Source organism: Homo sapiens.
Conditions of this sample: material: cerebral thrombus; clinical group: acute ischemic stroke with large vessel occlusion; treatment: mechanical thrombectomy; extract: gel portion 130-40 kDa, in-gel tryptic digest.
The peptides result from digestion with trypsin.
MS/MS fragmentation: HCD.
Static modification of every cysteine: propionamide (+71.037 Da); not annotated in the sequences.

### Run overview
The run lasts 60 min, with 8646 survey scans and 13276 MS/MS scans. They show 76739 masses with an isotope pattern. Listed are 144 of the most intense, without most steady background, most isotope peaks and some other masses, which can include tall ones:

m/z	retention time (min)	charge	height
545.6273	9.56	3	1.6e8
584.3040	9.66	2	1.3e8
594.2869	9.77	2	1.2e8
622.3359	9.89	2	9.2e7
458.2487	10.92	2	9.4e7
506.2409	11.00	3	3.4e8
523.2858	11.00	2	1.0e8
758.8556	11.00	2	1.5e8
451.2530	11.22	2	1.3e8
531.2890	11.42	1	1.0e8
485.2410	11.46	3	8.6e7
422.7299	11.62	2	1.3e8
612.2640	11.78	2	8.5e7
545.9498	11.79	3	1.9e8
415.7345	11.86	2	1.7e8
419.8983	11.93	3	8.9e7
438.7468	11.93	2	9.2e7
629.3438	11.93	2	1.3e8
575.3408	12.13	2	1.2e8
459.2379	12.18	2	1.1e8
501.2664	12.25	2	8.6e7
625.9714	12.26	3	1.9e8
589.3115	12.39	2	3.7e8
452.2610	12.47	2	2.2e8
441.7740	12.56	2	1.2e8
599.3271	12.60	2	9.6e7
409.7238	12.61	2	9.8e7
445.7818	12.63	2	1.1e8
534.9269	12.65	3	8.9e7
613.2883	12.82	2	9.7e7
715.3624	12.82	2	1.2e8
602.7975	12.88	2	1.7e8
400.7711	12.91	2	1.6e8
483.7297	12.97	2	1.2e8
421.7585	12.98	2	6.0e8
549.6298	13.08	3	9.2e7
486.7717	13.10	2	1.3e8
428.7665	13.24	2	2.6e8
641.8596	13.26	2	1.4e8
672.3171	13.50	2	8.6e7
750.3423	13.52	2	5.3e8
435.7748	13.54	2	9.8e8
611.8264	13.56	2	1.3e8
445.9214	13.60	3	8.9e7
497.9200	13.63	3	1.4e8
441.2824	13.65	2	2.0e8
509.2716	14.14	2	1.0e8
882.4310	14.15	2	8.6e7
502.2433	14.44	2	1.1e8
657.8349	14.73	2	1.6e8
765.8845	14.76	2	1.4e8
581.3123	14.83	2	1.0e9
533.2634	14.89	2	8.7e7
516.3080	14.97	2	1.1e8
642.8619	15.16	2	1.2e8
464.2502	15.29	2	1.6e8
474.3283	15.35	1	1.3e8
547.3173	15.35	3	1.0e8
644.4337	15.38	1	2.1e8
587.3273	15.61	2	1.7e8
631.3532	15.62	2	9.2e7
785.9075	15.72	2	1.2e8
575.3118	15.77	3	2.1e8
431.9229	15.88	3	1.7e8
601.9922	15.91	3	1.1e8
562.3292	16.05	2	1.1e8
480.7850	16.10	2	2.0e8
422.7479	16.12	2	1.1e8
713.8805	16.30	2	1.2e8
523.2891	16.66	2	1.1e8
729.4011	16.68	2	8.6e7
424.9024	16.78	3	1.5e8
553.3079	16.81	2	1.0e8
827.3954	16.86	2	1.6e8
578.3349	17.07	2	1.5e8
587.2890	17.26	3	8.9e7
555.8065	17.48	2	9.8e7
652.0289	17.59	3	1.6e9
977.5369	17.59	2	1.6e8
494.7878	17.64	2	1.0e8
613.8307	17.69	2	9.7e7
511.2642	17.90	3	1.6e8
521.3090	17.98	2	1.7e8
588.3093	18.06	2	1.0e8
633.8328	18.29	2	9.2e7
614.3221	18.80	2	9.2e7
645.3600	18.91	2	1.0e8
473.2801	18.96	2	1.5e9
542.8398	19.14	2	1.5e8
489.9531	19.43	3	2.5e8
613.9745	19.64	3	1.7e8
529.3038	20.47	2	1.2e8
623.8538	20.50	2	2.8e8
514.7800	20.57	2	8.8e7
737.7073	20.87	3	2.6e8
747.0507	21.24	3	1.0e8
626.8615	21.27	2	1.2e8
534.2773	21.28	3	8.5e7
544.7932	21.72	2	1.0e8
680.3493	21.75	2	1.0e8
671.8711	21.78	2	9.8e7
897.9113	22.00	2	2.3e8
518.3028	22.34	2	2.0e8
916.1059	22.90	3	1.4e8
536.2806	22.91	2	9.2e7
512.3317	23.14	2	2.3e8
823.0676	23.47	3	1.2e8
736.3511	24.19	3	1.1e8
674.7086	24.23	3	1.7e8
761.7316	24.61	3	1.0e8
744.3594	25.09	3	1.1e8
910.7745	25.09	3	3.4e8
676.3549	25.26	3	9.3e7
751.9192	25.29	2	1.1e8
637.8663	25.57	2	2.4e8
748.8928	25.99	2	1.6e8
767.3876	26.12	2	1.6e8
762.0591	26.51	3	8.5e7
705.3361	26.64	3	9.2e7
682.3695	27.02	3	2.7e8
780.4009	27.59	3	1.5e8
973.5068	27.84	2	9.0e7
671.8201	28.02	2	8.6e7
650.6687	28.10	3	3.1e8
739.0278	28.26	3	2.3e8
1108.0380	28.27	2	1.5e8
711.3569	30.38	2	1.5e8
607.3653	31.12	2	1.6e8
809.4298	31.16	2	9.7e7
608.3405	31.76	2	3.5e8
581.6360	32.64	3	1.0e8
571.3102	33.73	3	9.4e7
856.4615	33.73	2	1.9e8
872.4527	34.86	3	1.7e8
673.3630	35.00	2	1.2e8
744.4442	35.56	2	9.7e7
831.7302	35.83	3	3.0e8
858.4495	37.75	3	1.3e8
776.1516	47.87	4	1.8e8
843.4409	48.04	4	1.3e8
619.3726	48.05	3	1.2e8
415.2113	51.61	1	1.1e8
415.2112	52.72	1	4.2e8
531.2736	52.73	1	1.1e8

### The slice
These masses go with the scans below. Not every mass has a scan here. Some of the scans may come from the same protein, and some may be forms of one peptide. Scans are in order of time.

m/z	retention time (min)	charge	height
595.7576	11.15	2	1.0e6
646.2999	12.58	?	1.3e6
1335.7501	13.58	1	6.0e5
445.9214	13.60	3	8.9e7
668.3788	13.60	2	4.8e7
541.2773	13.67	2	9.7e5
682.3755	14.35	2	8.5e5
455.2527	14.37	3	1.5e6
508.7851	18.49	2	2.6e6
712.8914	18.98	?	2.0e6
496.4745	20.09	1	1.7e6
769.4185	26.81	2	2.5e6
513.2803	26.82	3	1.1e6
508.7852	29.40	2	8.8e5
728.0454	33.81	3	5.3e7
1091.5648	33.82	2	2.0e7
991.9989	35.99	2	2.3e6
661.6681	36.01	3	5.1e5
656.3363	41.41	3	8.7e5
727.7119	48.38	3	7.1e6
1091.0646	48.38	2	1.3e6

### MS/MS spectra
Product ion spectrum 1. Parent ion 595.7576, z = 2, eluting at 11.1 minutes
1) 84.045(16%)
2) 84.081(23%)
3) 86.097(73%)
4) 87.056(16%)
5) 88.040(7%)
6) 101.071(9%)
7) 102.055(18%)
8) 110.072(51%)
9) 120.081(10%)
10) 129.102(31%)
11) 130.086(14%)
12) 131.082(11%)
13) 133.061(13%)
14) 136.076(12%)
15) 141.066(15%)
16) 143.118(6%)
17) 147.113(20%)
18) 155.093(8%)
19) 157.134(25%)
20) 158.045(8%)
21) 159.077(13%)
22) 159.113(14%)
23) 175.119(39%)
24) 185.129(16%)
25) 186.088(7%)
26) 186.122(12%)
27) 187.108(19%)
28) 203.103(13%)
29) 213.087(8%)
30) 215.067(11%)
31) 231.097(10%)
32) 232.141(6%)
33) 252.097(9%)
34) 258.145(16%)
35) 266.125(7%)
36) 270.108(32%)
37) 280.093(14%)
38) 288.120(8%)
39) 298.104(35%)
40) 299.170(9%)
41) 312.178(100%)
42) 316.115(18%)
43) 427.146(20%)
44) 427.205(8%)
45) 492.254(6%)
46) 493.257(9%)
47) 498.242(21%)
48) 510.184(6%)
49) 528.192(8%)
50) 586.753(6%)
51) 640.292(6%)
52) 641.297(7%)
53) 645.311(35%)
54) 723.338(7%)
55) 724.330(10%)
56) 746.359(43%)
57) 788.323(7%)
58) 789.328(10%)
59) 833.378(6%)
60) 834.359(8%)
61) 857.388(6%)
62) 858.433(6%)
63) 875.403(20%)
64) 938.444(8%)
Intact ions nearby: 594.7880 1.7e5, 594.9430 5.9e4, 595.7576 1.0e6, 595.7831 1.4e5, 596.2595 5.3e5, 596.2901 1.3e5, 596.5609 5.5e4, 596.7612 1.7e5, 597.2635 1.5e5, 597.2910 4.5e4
Sequence: [Formyl]-EGTETFADHR
Certainty: 90%
From: Talin-1 (TLN1, Q9Y490)
Peak annotations:
y1: 175.119
y2: 312.178
y3: 427.205
y4: 498.242
y5: 645.311
y6: 746.359
y7: 875.403
b1: 158.045
b2: 215.067
b3: 316.115
y7-H2O: 857.388
b3-H2O: 298.104
b4-H2O: 427.146
b5-H2O: 528.192
a3: 288.120
p-H2O 2+: 586.753
GT-CO internal: 131.082
GT-H2O internal: 141.066
GT internal: 159.077
TE-CO internal: 203.103
TE-H2O internal: 213.087
TE internal: 231.097
imm. E-H2O: 84.045
imm. D: 88.040
imm. E: 102.055
imm. H: 110.072
imm. F: 120.081

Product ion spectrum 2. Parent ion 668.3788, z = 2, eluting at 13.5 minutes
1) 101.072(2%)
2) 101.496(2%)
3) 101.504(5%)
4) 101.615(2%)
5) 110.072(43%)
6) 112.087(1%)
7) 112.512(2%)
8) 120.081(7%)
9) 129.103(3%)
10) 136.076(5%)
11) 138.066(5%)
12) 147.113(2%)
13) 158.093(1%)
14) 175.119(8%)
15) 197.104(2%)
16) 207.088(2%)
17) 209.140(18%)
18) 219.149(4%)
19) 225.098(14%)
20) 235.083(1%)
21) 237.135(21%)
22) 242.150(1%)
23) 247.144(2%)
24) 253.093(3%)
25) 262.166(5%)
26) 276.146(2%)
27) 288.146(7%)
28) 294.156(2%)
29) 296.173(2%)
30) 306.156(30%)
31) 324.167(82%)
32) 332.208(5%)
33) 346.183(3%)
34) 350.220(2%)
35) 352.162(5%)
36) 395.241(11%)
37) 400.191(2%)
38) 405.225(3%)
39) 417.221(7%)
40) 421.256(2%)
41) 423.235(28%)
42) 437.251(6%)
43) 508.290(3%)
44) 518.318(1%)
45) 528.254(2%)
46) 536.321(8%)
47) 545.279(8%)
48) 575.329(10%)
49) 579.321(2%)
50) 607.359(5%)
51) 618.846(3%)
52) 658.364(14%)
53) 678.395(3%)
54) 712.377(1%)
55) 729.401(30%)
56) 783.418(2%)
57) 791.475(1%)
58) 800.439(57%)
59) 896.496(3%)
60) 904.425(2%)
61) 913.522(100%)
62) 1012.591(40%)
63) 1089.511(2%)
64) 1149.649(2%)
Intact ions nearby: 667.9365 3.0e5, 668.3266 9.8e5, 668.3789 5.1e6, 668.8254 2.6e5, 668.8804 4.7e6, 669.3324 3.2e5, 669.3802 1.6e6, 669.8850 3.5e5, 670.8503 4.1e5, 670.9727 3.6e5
Sequence: VSHVLAALQAGNR
Certainty: 99%
From: Talin-1 (TLN1, Q9Y490)
Peak annotations:
y1: 175.119
y3: 346.183
y4: 417.221
y5: 545.279
y6: 658.364
y7: 729.401
y8: 800.439
y9: 913.522
y10: 1012.591
y11: 1149.649
y11 2+: 575.329
y12 2+: 618.846
b3: 324.167
b4: 423.235
b5: 536.321
b6: 607.359
b7: 678.395
b8: 791.475
y1-NH3: 158.093
y4-NH3: 400.191
y5-NH3: 528.254
y7-NH3: 712.377
y8-NH3: 783.418
y9-NH3: 896.496
b3-H2O: 306.156
b4-H2O: 405.225
a3: 296.173
a4: 395.241
SH-CO internal: 197.104
SH-H2O internal: 207.088
HV-CO internal: 209.140
SH internal: 225.098
HV internal: 237.135
LQ internal: 242.150
HVL internal: 350.220
HVLA internal: 421.256
SHVL internal: 437.251
imm. Q: 101.072
imm. H: 110.072
imm. R-NH3: 112.087

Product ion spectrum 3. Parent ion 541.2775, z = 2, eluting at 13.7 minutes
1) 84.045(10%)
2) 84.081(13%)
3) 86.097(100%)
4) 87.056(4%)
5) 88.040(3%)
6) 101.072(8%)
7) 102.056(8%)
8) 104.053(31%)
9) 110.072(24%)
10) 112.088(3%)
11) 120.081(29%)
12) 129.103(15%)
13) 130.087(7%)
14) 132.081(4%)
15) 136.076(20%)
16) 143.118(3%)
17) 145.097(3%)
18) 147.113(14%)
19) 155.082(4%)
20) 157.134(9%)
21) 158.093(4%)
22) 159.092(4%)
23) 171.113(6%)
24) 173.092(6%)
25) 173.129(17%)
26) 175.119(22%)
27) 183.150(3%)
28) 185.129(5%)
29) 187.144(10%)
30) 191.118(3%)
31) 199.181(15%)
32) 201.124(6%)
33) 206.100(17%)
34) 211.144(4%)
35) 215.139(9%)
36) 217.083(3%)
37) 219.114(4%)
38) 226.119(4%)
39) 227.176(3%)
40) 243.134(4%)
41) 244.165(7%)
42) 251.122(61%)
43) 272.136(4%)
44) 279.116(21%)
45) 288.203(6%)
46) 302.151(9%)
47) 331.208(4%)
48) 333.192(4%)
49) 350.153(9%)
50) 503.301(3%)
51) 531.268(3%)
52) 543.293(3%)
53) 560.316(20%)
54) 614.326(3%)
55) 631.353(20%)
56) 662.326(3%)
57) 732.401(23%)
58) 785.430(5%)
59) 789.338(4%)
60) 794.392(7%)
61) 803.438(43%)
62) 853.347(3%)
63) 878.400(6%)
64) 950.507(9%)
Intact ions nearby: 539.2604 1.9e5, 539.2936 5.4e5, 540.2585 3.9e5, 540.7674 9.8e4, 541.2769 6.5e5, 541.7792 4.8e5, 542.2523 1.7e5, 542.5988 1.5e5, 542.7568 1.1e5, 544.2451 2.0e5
Sequence: MFATAGTLNR
Certainty: 99%
From: Talin-1 (TLN1, Q9Y490)
Peak annotations:
y1: 175.119
y5: 560.316
y6: 631.353
y7: 732.401
y8: 803.438
y9: 950.507
b2: 279.116
b3: 350.153
y1-NH3: 158.093
y2-NH3: 272.136
y5-NH3: 543.293
y6-NH3: 614.326
y8-H2O: 785.430
a2: 251.122
AT-CO internal: 145.097
AT-H2O internal: 155.082
AT internal: 173.092
TL-CO internal: 187.144
FA-CO internal: 191.118
TL internal: 215.139
FA internal: 219.114
imm. L/I: 86.097
imm. N: 87.056
imm. M: 104.053
imm. R-NH3: 112.088
imm. F: 120.081

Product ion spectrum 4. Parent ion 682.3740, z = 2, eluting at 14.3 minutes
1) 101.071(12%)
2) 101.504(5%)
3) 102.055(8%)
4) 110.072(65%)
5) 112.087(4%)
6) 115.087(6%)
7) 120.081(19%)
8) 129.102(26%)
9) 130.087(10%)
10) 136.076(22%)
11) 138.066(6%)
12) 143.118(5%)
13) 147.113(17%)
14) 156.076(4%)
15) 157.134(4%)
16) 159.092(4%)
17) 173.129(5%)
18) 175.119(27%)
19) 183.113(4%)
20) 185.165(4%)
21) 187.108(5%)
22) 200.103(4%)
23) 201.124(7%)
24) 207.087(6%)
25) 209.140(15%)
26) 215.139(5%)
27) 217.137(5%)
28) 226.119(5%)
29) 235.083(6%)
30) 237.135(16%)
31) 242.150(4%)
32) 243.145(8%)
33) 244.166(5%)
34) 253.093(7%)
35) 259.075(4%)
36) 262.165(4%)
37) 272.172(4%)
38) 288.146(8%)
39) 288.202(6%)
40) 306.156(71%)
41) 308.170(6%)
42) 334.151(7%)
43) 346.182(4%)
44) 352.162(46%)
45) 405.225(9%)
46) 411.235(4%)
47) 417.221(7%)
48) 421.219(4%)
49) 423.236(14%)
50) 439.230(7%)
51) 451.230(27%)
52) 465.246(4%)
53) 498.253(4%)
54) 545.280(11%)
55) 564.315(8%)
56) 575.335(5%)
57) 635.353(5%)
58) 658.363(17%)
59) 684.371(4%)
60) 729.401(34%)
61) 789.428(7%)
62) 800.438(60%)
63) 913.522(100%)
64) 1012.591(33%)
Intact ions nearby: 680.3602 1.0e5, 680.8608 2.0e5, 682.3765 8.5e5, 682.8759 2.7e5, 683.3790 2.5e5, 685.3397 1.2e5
Compared with scan 2, this peptide measures about 27.99 Da heavier. Shared peaks include scan 2's y3, y4, y5, y6, y7, y8, y9 and y10. Shifted by that mass: scan 2's b3 to 352.162, b4 to 451.230, b5 to 564.315, b6 to 635.353.
Sequence: VS[Formyl]HVLAALQAGNR
Certainty: 55%
Close rivals: [Formyl]-VSHVLAALQAGNR, 35%
The doubt is over which residue is modified.
From: Talin-1 (TLN1, Q9Y490)
Peak annotations (top candidate):
y1: 175.119
y3: 346.182
y4: 417.221
y5: 545.280
y6: 658.363
y7: 729.401
y8: 800.438
y9: 913.522
y10: 1012.591
b3: 352.162
b4: 451.230
b5: 564.315
b6: 635.353
b3-H2O: 334.151
a2: 187.108
a4: 423.236
QA internal: 200.103
HV-CO internal: 209.140
S[Formyl]H-H2O internal: 235.083
HV internal: 237.135
LQ internal: 242.150
S[Formyl]H internal: 253.093
S[Formyl]HVL internal: 465.246
imm. Q: 101.071
imm. H: 110.072
imm. R-NH3: 112.087

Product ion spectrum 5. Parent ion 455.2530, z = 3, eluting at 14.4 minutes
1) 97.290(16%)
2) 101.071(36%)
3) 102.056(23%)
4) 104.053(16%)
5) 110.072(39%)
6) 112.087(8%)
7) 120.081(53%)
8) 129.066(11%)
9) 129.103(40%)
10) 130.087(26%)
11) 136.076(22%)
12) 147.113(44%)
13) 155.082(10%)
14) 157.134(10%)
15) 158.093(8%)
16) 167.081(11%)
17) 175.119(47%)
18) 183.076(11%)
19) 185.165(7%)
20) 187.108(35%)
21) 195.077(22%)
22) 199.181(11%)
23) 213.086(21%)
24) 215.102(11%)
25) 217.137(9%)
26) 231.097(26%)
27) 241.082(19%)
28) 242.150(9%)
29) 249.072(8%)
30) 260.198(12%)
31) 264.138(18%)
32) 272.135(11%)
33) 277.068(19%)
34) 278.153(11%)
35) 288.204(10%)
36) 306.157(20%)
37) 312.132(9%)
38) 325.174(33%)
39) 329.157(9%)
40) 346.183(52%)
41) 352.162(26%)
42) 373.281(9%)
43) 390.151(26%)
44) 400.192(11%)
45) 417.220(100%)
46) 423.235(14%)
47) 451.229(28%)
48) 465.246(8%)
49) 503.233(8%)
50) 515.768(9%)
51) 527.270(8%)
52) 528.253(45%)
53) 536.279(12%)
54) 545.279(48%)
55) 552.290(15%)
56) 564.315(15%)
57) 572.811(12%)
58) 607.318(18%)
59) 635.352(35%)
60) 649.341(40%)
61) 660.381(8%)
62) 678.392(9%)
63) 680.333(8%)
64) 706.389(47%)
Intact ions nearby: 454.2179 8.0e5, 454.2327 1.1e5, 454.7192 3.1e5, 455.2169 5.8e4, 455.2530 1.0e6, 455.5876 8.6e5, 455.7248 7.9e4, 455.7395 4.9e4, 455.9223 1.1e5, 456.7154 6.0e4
Relative to scan 2, this peptide measures about 27.99 Da heavier. The peaks in common include that scan's y1, y3, y4 and y5. Shifted by that mass: that scan's b3 to 352.162, b4 to 451.229, b5 to 564.315, b6 to 635.352, b7 to 706.389.
Sequence: VS[Formyl]HVLAALQAGNR
Certainty: 65%
Close rivals: [Formyl]-VSHVLAALQAGNR, 20%
The doubt is over which residue is modified.
From: Talin-1 (TLN1, Q9Y490)
Peak annotations (top candidate):
y1: 175.119
y3: 346.183
y4: 417.220
y5: 545.279
b2: 215.102
b3: 352.162
b4: 451.229
b5: 564.315
b6: 635.352
b7: 706.389
y1-NH3: 158.093
y2-NH3: 272.135
y3-NH3: 329.157
y4-NH3: 400.192
y5-NH3: 528.253
a2: 187.108
a4: 423.235
a7: 678.392
AG internal: 129.066
LQ internal: 242.150
S[Formyl]HVL internal: 465.246
imm. Q: 101.071
imm. H: 110.072
imm. R-NH3: 112.087

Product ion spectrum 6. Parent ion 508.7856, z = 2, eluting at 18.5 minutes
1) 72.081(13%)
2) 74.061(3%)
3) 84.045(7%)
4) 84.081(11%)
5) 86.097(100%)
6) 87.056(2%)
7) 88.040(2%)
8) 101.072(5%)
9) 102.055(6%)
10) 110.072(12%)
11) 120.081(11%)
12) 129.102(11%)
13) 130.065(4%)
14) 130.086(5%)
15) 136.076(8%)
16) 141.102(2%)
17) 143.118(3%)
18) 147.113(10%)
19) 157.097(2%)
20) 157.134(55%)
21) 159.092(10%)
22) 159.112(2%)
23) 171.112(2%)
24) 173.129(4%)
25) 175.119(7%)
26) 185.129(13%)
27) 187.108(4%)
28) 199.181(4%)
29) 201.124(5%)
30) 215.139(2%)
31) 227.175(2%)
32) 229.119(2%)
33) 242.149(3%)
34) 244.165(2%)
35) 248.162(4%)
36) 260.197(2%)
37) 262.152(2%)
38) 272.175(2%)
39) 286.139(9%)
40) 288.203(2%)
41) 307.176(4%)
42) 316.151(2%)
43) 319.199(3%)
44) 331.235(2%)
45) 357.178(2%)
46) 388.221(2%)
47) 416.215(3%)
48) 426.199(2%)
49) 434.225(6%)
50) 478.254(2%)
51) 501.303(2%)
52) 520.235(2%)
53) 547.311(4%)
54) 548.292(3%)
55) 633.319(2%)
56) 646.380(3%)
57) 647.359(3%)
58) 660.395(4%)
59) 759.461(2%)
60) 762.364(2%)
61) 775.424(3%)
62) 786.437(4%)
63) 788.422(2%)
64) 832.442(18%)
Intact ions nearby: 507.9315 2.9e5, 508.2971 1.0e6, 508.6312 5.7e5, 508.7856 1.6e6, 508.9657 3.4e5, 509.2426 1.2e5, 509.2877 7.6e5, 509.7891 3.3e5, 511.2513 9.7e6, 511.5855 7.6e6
Sequence: ALGDLIS[Formyl]ATK
Certainty: 90%
From: Talin-1 (TLN1, Q9Y490)
Peak annotations:
y1: 147.113
y2: 248.162
y3: 319.199
y4: 434.225
y5: 547.311
y6: 660.395
y7: 775.424
y8: 832.442
b2: 185.129
b3: 242.149
b4: 357.178
y1-H2O: 129.102
y1-NH3: 130.086
y4-H2O: 416.215
a2: 157.134
LG-CO internal: 143.118
LG internal: 171.112
LI-CO internal: 199.181
DL-CO internal: 201.124
LI internal: 227.175
DL internal: 229.119
LGD internal: 286.139
imm. T: 74.061
imm. K-NH3: 84.081
imm. L/I: 86.097
imm. D: 88.040

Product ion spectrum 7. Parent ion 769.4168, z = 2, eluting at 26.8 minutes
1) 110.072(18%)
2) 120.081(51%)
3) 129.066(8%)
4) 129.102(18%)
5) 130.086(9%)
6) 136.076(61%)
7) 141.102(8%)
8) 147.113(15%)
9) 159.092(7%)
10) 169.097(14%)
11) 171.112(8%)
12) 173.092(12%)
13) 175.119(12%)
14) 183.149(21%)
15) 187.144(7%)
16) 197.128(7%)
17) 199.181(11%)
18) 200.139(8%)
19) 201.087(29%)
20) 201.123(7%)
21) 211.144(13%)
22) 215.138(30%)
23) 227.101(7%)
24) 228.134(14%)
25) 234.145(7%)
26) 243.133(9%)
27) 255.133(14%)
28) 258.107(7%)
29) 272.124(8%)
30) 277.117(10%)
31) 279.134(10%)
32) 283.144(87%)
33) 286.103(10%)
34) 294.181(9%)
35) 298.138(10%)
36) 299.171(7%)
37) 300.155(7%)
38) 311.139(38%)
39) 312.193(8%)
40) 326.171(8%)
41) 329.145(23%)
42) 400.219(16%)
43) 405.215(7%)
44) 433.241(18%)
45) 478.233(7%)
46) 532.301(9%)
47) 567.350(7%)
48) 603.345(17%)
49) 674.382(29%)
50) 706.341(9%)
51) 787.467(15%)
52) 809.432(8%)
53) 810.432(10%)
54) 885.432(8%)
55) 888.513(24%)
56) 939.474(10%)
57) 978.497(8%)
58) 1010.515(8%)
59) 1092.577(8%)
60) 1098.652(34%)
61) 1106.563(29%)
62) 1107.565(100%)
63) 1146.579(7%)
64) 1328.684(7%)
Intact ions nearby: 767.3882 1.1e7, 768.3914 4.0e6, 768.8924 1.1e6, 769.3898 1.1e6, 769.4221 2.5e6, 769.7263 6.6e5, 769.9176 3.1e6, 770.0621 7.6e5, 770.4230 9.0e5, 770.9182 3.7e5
Sequence: YFEPLTLAAVGAASK
Certainty: 99%
From: Talin-1 (TLN1, Q9Y490)
Peak annotations:
y1: 147.113
y2: 234.145
y5: 433.241
y7: 603.345
y8: 674.382
y9: 787.467
y10: 888.513
y12: 1098.652
b2: 311.139
y1-H2O: 129.102
y1-NH3: 130.086
a2: 283.144
AVG internal: 228.134
PLT-H2O internal: 294.181
AAVG internal: 299.171
PLT internal: 312.193
PLTLAA internal: 567.350
imm. F: 120.081
imm. Y: 136.076

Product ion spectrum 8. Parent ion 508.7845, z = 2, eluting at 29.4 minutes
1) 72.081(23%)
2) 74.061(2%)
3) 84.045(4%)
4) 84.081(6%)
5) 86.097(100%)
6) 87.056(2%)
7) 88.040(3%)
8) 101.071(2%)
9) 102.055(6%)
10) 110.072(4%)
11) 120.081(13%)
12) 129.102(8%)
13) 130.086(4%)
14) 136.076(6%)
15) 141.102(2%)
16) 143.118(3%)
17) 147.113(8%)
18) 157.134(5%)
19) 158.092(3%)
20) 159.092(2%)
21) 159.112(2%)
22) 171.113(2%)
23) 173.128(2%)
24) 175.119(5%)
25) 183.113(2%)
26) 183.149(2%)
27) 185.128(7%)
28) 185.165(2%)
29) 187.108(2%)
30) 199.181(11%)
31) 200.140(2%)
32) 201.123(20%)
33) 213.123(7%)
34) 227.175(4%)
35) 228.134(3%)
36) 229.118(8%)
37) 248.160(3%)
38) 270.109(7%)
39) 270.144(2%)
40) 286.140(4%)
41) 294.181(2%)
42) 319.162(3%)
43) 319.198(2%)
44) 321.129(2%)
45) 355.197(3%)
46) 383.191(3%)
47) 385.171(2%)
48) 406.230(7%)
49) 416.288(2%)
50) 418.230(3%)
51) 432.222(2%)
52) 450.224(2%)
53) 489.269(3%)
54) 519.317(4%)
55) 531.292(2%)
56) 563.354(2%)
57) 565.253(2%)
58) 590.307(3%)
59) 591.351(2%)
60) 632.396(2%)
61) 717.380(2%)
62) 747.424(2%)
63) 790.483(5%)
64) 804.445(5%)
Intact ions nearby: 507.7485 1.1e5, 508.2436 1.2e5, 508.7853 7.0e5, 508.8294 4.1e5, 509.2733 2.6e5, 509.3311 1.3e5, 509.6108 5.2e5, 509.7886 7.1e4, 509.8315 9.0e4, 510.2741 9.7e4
The same precursor as scan 6, but 11 min later. A modification may sit on another residue here, which would move the fragments between the two sites. The peaks in common include that scan's y1, y2 and y3.
Sequence: [Formyl]-ALGDLISATK
Certainty: 90%
From: Talin-1 (TLN1, Q9Y490)
Peak annotations:
y1: 147.113
y2: 248.160
y3: 319.198
y4: 406.230
y5: 519.317
y6: 632.396
y7: 747.424
y8: 804.445
b2: 213.123
b3: 270.144
b4: 385.171
y1-H2O: 129.102
y1-NH3: 130.086
a2: 185.128
LG-CO internal: 143.118
LG internal: 171.113
IS-CO internal: 173.128
IS-H2O internal: 183.113
LI-CO internal: 199.181
IS internal: 201.123
LI internal: 227.175
DL internal: 229.118
LGD internal: 286.140
imm. T: 74.061
imm. K-NH3: 84.081
imm. L/I: 86.097
imm. D: 88.040

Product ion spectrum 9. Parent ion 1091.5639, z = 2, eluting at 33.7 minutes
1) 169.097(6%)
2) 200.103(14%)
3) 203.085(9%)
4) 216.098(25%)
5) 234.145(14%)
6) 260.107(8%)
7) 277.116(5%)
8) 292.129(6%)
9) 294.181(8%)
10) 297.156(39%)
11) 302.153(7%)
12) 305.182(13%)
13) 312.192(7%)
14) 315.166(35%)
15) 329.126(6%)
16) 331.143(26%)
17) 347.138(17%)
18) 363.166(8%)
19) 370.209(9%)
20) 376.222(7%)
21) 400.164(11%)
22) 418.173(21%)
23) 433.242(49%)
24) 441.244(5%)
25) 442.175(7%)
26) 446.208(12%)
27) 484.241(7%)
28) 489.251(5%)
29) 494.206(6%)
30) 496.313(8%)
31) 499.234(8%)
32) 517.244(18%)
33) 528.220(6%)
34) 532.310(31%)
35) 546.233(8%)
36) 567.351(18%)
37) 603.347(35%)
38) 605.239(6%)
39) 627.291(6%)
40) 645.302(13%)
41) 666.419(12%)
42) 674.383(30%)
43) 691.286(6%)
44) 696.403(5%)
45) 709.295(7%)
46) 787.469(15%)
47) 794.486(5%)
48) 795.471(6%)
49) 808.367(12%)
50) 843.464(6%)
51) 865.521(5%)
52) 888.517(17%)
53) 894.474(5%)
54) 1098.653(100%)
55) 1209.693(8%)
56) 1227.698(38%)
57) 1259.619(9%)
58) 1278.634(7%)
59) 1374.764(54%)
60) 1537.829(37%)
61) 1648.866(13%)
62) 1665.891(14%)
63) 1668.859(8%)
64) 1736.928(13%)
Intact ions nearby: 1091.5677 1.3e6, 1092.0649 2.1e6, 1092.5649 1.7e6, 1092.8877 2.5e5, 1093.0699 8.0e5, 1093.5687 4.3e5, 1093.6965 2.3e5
Compared with scan 7, this peptide measures about 644.29 Da heavier. The peaks in common include scan 7's y2, y5, y7, y8, y9, y10 and y12.
Sequence: VSQMAQYFEPLTLAAVGAASK
Certainty: 99%
From: Talin-1 (TLN1, Q9Y490)
Peak annotations:
y2: 234.145
y3: 305.182
y4: 376.222
y5: 433.242
y6: 532.310
y7: 603.347
y8: 674.383
y9: 787.469
y10: 888.517
y12: 1098.653
y13: 1227.698
y14: 1374.764
y15: 1537.829
y16: 1665.891
y17: 1736.928
b3: 315.166
b4: 446.208
b5: 517.244
b6: 645.302
b7: 808.367
y13-H2O: 1209.693
y16-NH3: 1648.866
b2-H2O: 169.097
b3-H2O: 297.156
b5-H2O: 499.234
b6-H2O: 627.291
a5: 489.251
AQ internal: 200.103
MA internal: 203.085
SQ internal: 216.098
QM internal: 260.107
FE internal: 277.116
QY internal: 292.129
PLT-H2O internal: 294.181
PLT internal: 312.192
SQM-H2O internal: 329.126
QMA internal: 331.143
SQM internal: 347.138
AQY internal: 363.166
SQMA internal: 418.173
MAQY internal: 494.206
PLTLA internal: 496.313
PLTLAA internal: 567.351

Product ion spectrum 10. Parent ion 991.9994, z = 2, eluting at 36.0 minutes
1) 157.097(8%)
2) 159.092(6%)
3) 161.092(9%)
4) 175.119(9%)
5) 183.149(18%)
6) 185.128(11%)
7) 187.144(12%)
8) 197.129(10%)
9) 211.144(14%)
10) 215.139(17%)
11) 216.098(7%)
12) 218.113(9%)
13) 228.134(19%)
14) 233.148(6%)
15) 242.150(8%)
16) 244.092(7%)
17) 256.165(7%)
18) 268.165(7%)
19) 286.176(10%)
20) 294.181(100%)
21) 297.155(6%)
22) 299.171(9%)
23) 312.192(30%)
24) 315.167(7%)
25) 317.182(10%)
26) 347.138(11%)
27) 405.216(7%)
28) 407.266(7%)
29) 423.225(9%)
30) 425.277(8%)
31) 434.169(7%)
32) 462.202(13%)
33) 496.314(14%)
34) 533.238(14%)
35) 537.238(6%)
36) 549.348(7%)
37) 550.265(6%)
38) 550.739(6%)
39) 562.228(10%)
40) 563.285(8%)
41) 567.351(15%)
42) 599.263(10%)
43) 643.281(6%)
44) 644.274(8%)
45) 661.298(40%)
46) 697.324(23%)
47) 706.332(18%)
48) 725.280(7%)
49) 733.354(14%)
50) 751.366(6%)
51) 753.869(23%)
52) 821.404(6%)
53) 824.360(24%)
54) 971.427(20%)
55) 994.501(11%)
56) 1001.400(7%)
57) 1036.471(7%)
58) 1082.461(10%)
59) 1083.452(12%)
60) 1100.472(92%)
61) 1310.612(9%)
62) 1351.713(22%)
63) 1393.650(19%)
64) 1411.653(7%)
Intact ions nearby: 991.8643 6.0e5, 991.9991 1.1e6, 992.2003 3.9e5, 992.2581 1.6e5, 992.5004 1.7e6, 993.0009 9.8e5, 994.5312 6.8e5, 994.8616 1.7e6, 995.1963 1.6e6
Sequence: VSQM[Oxidation]AQYFEPLTLAAVGAA
Certainty: 99%
From: Talin-1 (TLN1, Q9Y490)
Peak annotations:
y2: 161.092
y3: 218.113
y4: 317.182
b3: 315.167
b4: 462.202
b5: 533.238
b6: 661.298
b7: 824.360
b8: 971.427
b9: 1100.472
b11: 1310.612
b12: 1411.653
y4-H2O: 299.171
b3-H2O: 297.155
b6-H2O: 643.281
b6-NH3: 644.274
b9-CH4SO: 1036.471
b9-H2O: 1082.461
b9-NH3: 1083.452
b12-H2O: 1393.650
AVG internal: 228.134
AAV internal: 242.150
LAA internal: 256.165
TLA-H2O internal: 268.165
TLA internal: 286.176
PLT-H2O internal: 294.181
PLT internal: 312.192
QM[Oxidation]A internal: 347.138
PLTL internal: 425.277
SQM[Oxidation]A internal: 434.169
PLTLA internal: 496.314
YFEP internal: 537.238
PLTLAA internal: 567.351

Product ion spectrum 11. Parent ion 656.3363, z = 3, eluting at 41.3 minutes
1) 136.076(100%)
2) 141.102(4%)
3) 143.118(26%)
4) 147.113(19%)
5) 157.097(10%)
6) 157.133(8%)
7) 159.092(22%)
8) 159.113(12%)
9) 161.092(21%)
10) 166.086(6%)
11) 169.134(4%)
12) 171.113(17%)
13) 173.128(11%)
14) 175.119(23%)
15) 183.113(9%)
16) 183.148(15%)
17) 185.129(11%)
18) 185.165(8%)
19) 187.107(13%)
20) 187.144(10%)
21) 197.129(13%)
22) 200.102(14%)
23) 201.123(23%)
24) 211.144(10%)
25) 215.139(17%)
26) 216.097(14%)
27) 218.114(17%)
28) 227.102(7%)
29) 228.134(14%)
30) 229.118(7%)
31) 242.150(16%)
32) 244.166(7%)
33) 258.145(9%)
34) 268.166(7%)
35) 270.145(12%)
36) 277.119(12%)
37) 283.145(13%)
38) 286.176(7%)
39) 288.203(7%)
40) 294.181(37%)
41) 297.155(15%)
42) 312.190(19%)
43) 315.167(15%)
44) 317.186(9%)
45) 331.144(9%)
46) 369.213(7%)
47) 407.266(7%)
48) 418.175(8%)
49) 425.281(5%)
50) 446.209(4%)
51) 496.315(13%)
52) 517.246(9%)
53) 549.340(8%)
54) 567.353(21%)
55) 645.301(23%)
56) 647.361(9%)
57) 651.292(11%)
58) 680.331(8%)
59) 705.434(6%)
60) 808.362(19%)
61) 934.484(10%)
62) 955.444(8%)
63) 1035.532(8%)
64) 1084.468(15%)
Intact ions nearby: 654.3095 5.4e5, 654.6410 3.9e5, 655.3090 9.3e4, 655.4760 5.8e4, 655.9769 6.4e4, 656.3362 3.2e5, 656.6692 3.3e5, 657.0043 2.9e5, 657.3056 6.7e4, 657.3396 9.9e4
Compared with scan 10, this peptide measures about 16.00 Da lighter. Shared peaks include that scan's b3, y2, y3 and y4. Moved by the same mass: scan 10's b4 to 446.209, b5 to 517.246, b6 to 645.301, b7 to 808.362, b8 to 955.444.
Sequence: VSQMAQYFEPLTLAAVGAA
Certainty: 99%
From: Talin-1 (TLN1, Q9Y490)
Peak annotations:
y2: 161.092
y3: 218.114
y4: 317.186
b2: 187.107
b3: 315.167
b4: 446.209
b5: 517.246
b6: 645.301
b7: 808.362
b8: 955.444
b9: 1084.468
y3-H2O: 200.102
b3-H2O: 297.155
a2: 159.113
AVG internal: 228.134
AAV internal: 242.150
TLA-H2O internal: 268.166
TLA internal: 286.176
PLT-H2O internal: 294.181
PLT internal: 312.190
QMA internal: 331.144
SQMA internal: 418.175
PLTLA internal: 496.315
PLTLAA internal: 567.353
imm. Y: 136.076

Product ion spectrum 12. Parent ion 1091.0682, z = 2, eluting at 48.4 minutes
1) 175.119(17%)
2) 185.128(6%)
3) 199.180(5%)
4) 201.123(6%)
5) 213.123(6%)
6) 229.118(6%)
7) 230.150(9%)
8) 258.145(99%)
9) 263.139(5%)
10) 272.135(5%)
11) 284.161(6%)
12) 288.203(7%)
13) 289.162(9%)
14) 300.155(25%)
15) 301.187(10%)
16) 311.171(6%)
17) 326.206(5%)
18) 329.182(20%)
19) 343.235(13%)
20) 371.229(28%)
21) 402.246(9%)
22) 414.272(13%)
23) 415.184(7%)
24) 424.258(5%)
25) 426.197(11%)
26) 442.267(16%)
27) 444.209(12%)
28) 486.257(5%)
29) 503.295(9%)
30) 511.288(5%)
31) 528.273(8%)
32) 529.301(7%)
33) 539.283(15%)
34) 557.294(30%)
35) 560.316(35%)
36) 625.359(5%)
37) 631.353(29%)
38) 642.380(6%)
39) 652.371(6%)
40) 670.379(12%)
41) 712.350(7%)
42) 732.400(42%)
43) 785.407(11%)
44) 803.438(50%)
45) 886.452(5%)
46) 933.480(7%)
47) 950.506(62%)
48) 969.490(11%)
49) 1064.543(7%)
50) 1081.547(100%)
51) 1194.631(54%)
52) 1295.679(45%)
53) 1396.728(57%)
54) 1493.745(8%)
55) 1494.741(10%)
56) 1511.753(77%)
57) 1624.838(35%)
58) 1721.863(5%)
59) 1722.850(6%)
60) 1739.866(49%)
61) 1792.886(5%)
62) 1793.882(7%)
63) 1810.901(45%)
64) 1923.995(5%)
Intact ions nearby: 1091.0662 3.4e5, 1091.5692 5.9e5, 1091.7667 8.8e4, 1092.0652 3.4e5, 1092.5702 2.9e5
Against scan 3, this peptide measures about 1099.58 Da heavier. The peaks in common include that scan's y1, y5, y6, y7, y8 and y9.
Sequence: SGIIADLDTTIMFATAGTLNR
Certainty: 99%
From: Talin-1 (TLN1, Q9Y490)
Peak annotations:
y1: 175.119
y2: 289.162
y3: 402.246
y4: 503.295
y5: 560.316
y6: 631.353
y7: 732.400
y8: 803.438
y9: 950.506
y10: 1081.547
y11: 1194.631
y12: 1295.679
y13: 1396.728
y14: 1511.753
y15: 1624.838
y16: 1739.866
y17: 1810.901
y18: 1923.995
b3: 258.145
b4: 371.229
b5: 442.267
b6: 557.294
b7: 670.379
b8: 785.407
b9: 886.452
y2-NH3: 272.135
y9-NH3: 933.480
y14-H2O: 1493.745
y16-H2O: 1721.863
y16-NH3: 1722.850
y17-H2O: 1792.886
y17-NH3: 1793.882
b5-H2O: 424.258
b6-H2O: 539.283
b7-H2O: 652.371
b10-H2O: 969.490
a3: 230.150
a4: 343.235
a5: 414.272
a6: 529.301
a7: 642.380
IA internal: 185.128
DL-CO internal: 201.123
DL internal: 229.118
IAD internal: 300.155
TLN-H2O internal: 311.171
TLN internal: 329.182
ADLD internal: 415.184
y14-H2O isotope: 1494.741

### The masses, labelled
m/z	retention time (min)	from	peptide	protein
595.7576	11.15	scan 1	[Formyl]-EGTETFADHR	TLN1
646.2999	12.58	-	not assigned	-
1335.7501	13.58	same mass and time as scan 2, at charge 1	VSHVLAALQAGNR	TLN1
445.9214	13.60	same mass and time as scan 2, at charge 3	VSHVLAALQAGNR	TLN1
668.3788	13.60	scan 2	VSHVLAALQAGNR	TLN1
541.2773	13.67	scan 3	MFATAGTLNR	TLN1
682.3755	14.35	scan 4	VS[Formyl]HVLAALQAGNR (site uncertain)	TLN1
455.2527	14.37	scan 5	VS[Formyl]HVLAALQAGNR (site uncertain)	TLN1
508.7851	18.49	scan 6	ALGDLIS[Formyl]ATK	TLN1
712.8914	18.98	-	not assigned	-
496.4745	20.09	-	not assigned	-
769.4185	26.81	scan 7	YFEPLTLAAVGAASK	TLN1
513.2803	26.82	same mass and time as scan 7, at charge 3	YFEPLTLAAVGAASK	TLN1
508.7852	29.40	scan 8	[Formyl]-ALGDLISATK	TLN1
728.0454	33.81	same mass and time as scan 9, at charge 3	VSQMAQYFEPLTLAAVGAASK	TLN1
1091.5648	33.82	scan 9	VSQMAQYFEPLTLAAVGAASK	TLN1
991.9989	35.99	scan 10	VSQM[Oxidation]AQYFEPLTLAAVGAA	TLN1
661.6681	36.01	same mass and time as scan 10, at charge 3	VSQM[Oxidation]AQYFEPLTLAAVGAA	TLN1
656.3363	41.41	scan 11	VSQMAQYFEPLTLAAVGAA	TLN1
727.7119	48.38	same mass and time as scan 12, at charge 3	SGIIADLDTTIMFATAGTLNR	TLN1
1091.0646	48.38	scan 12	SGIIADLDTTIMFATAGTLNR	TLN1

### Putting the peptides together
- Scans 1, 2, 3, 4, 5, 6, 7, 8, 9, 10, 11 and 12: 8 peptides of Talin-1 (TLN1, Q9Y490). These scans cover residues 1731-1751, 1961-1973, 1986-2016 and 2090-2099 of its 2541 residues.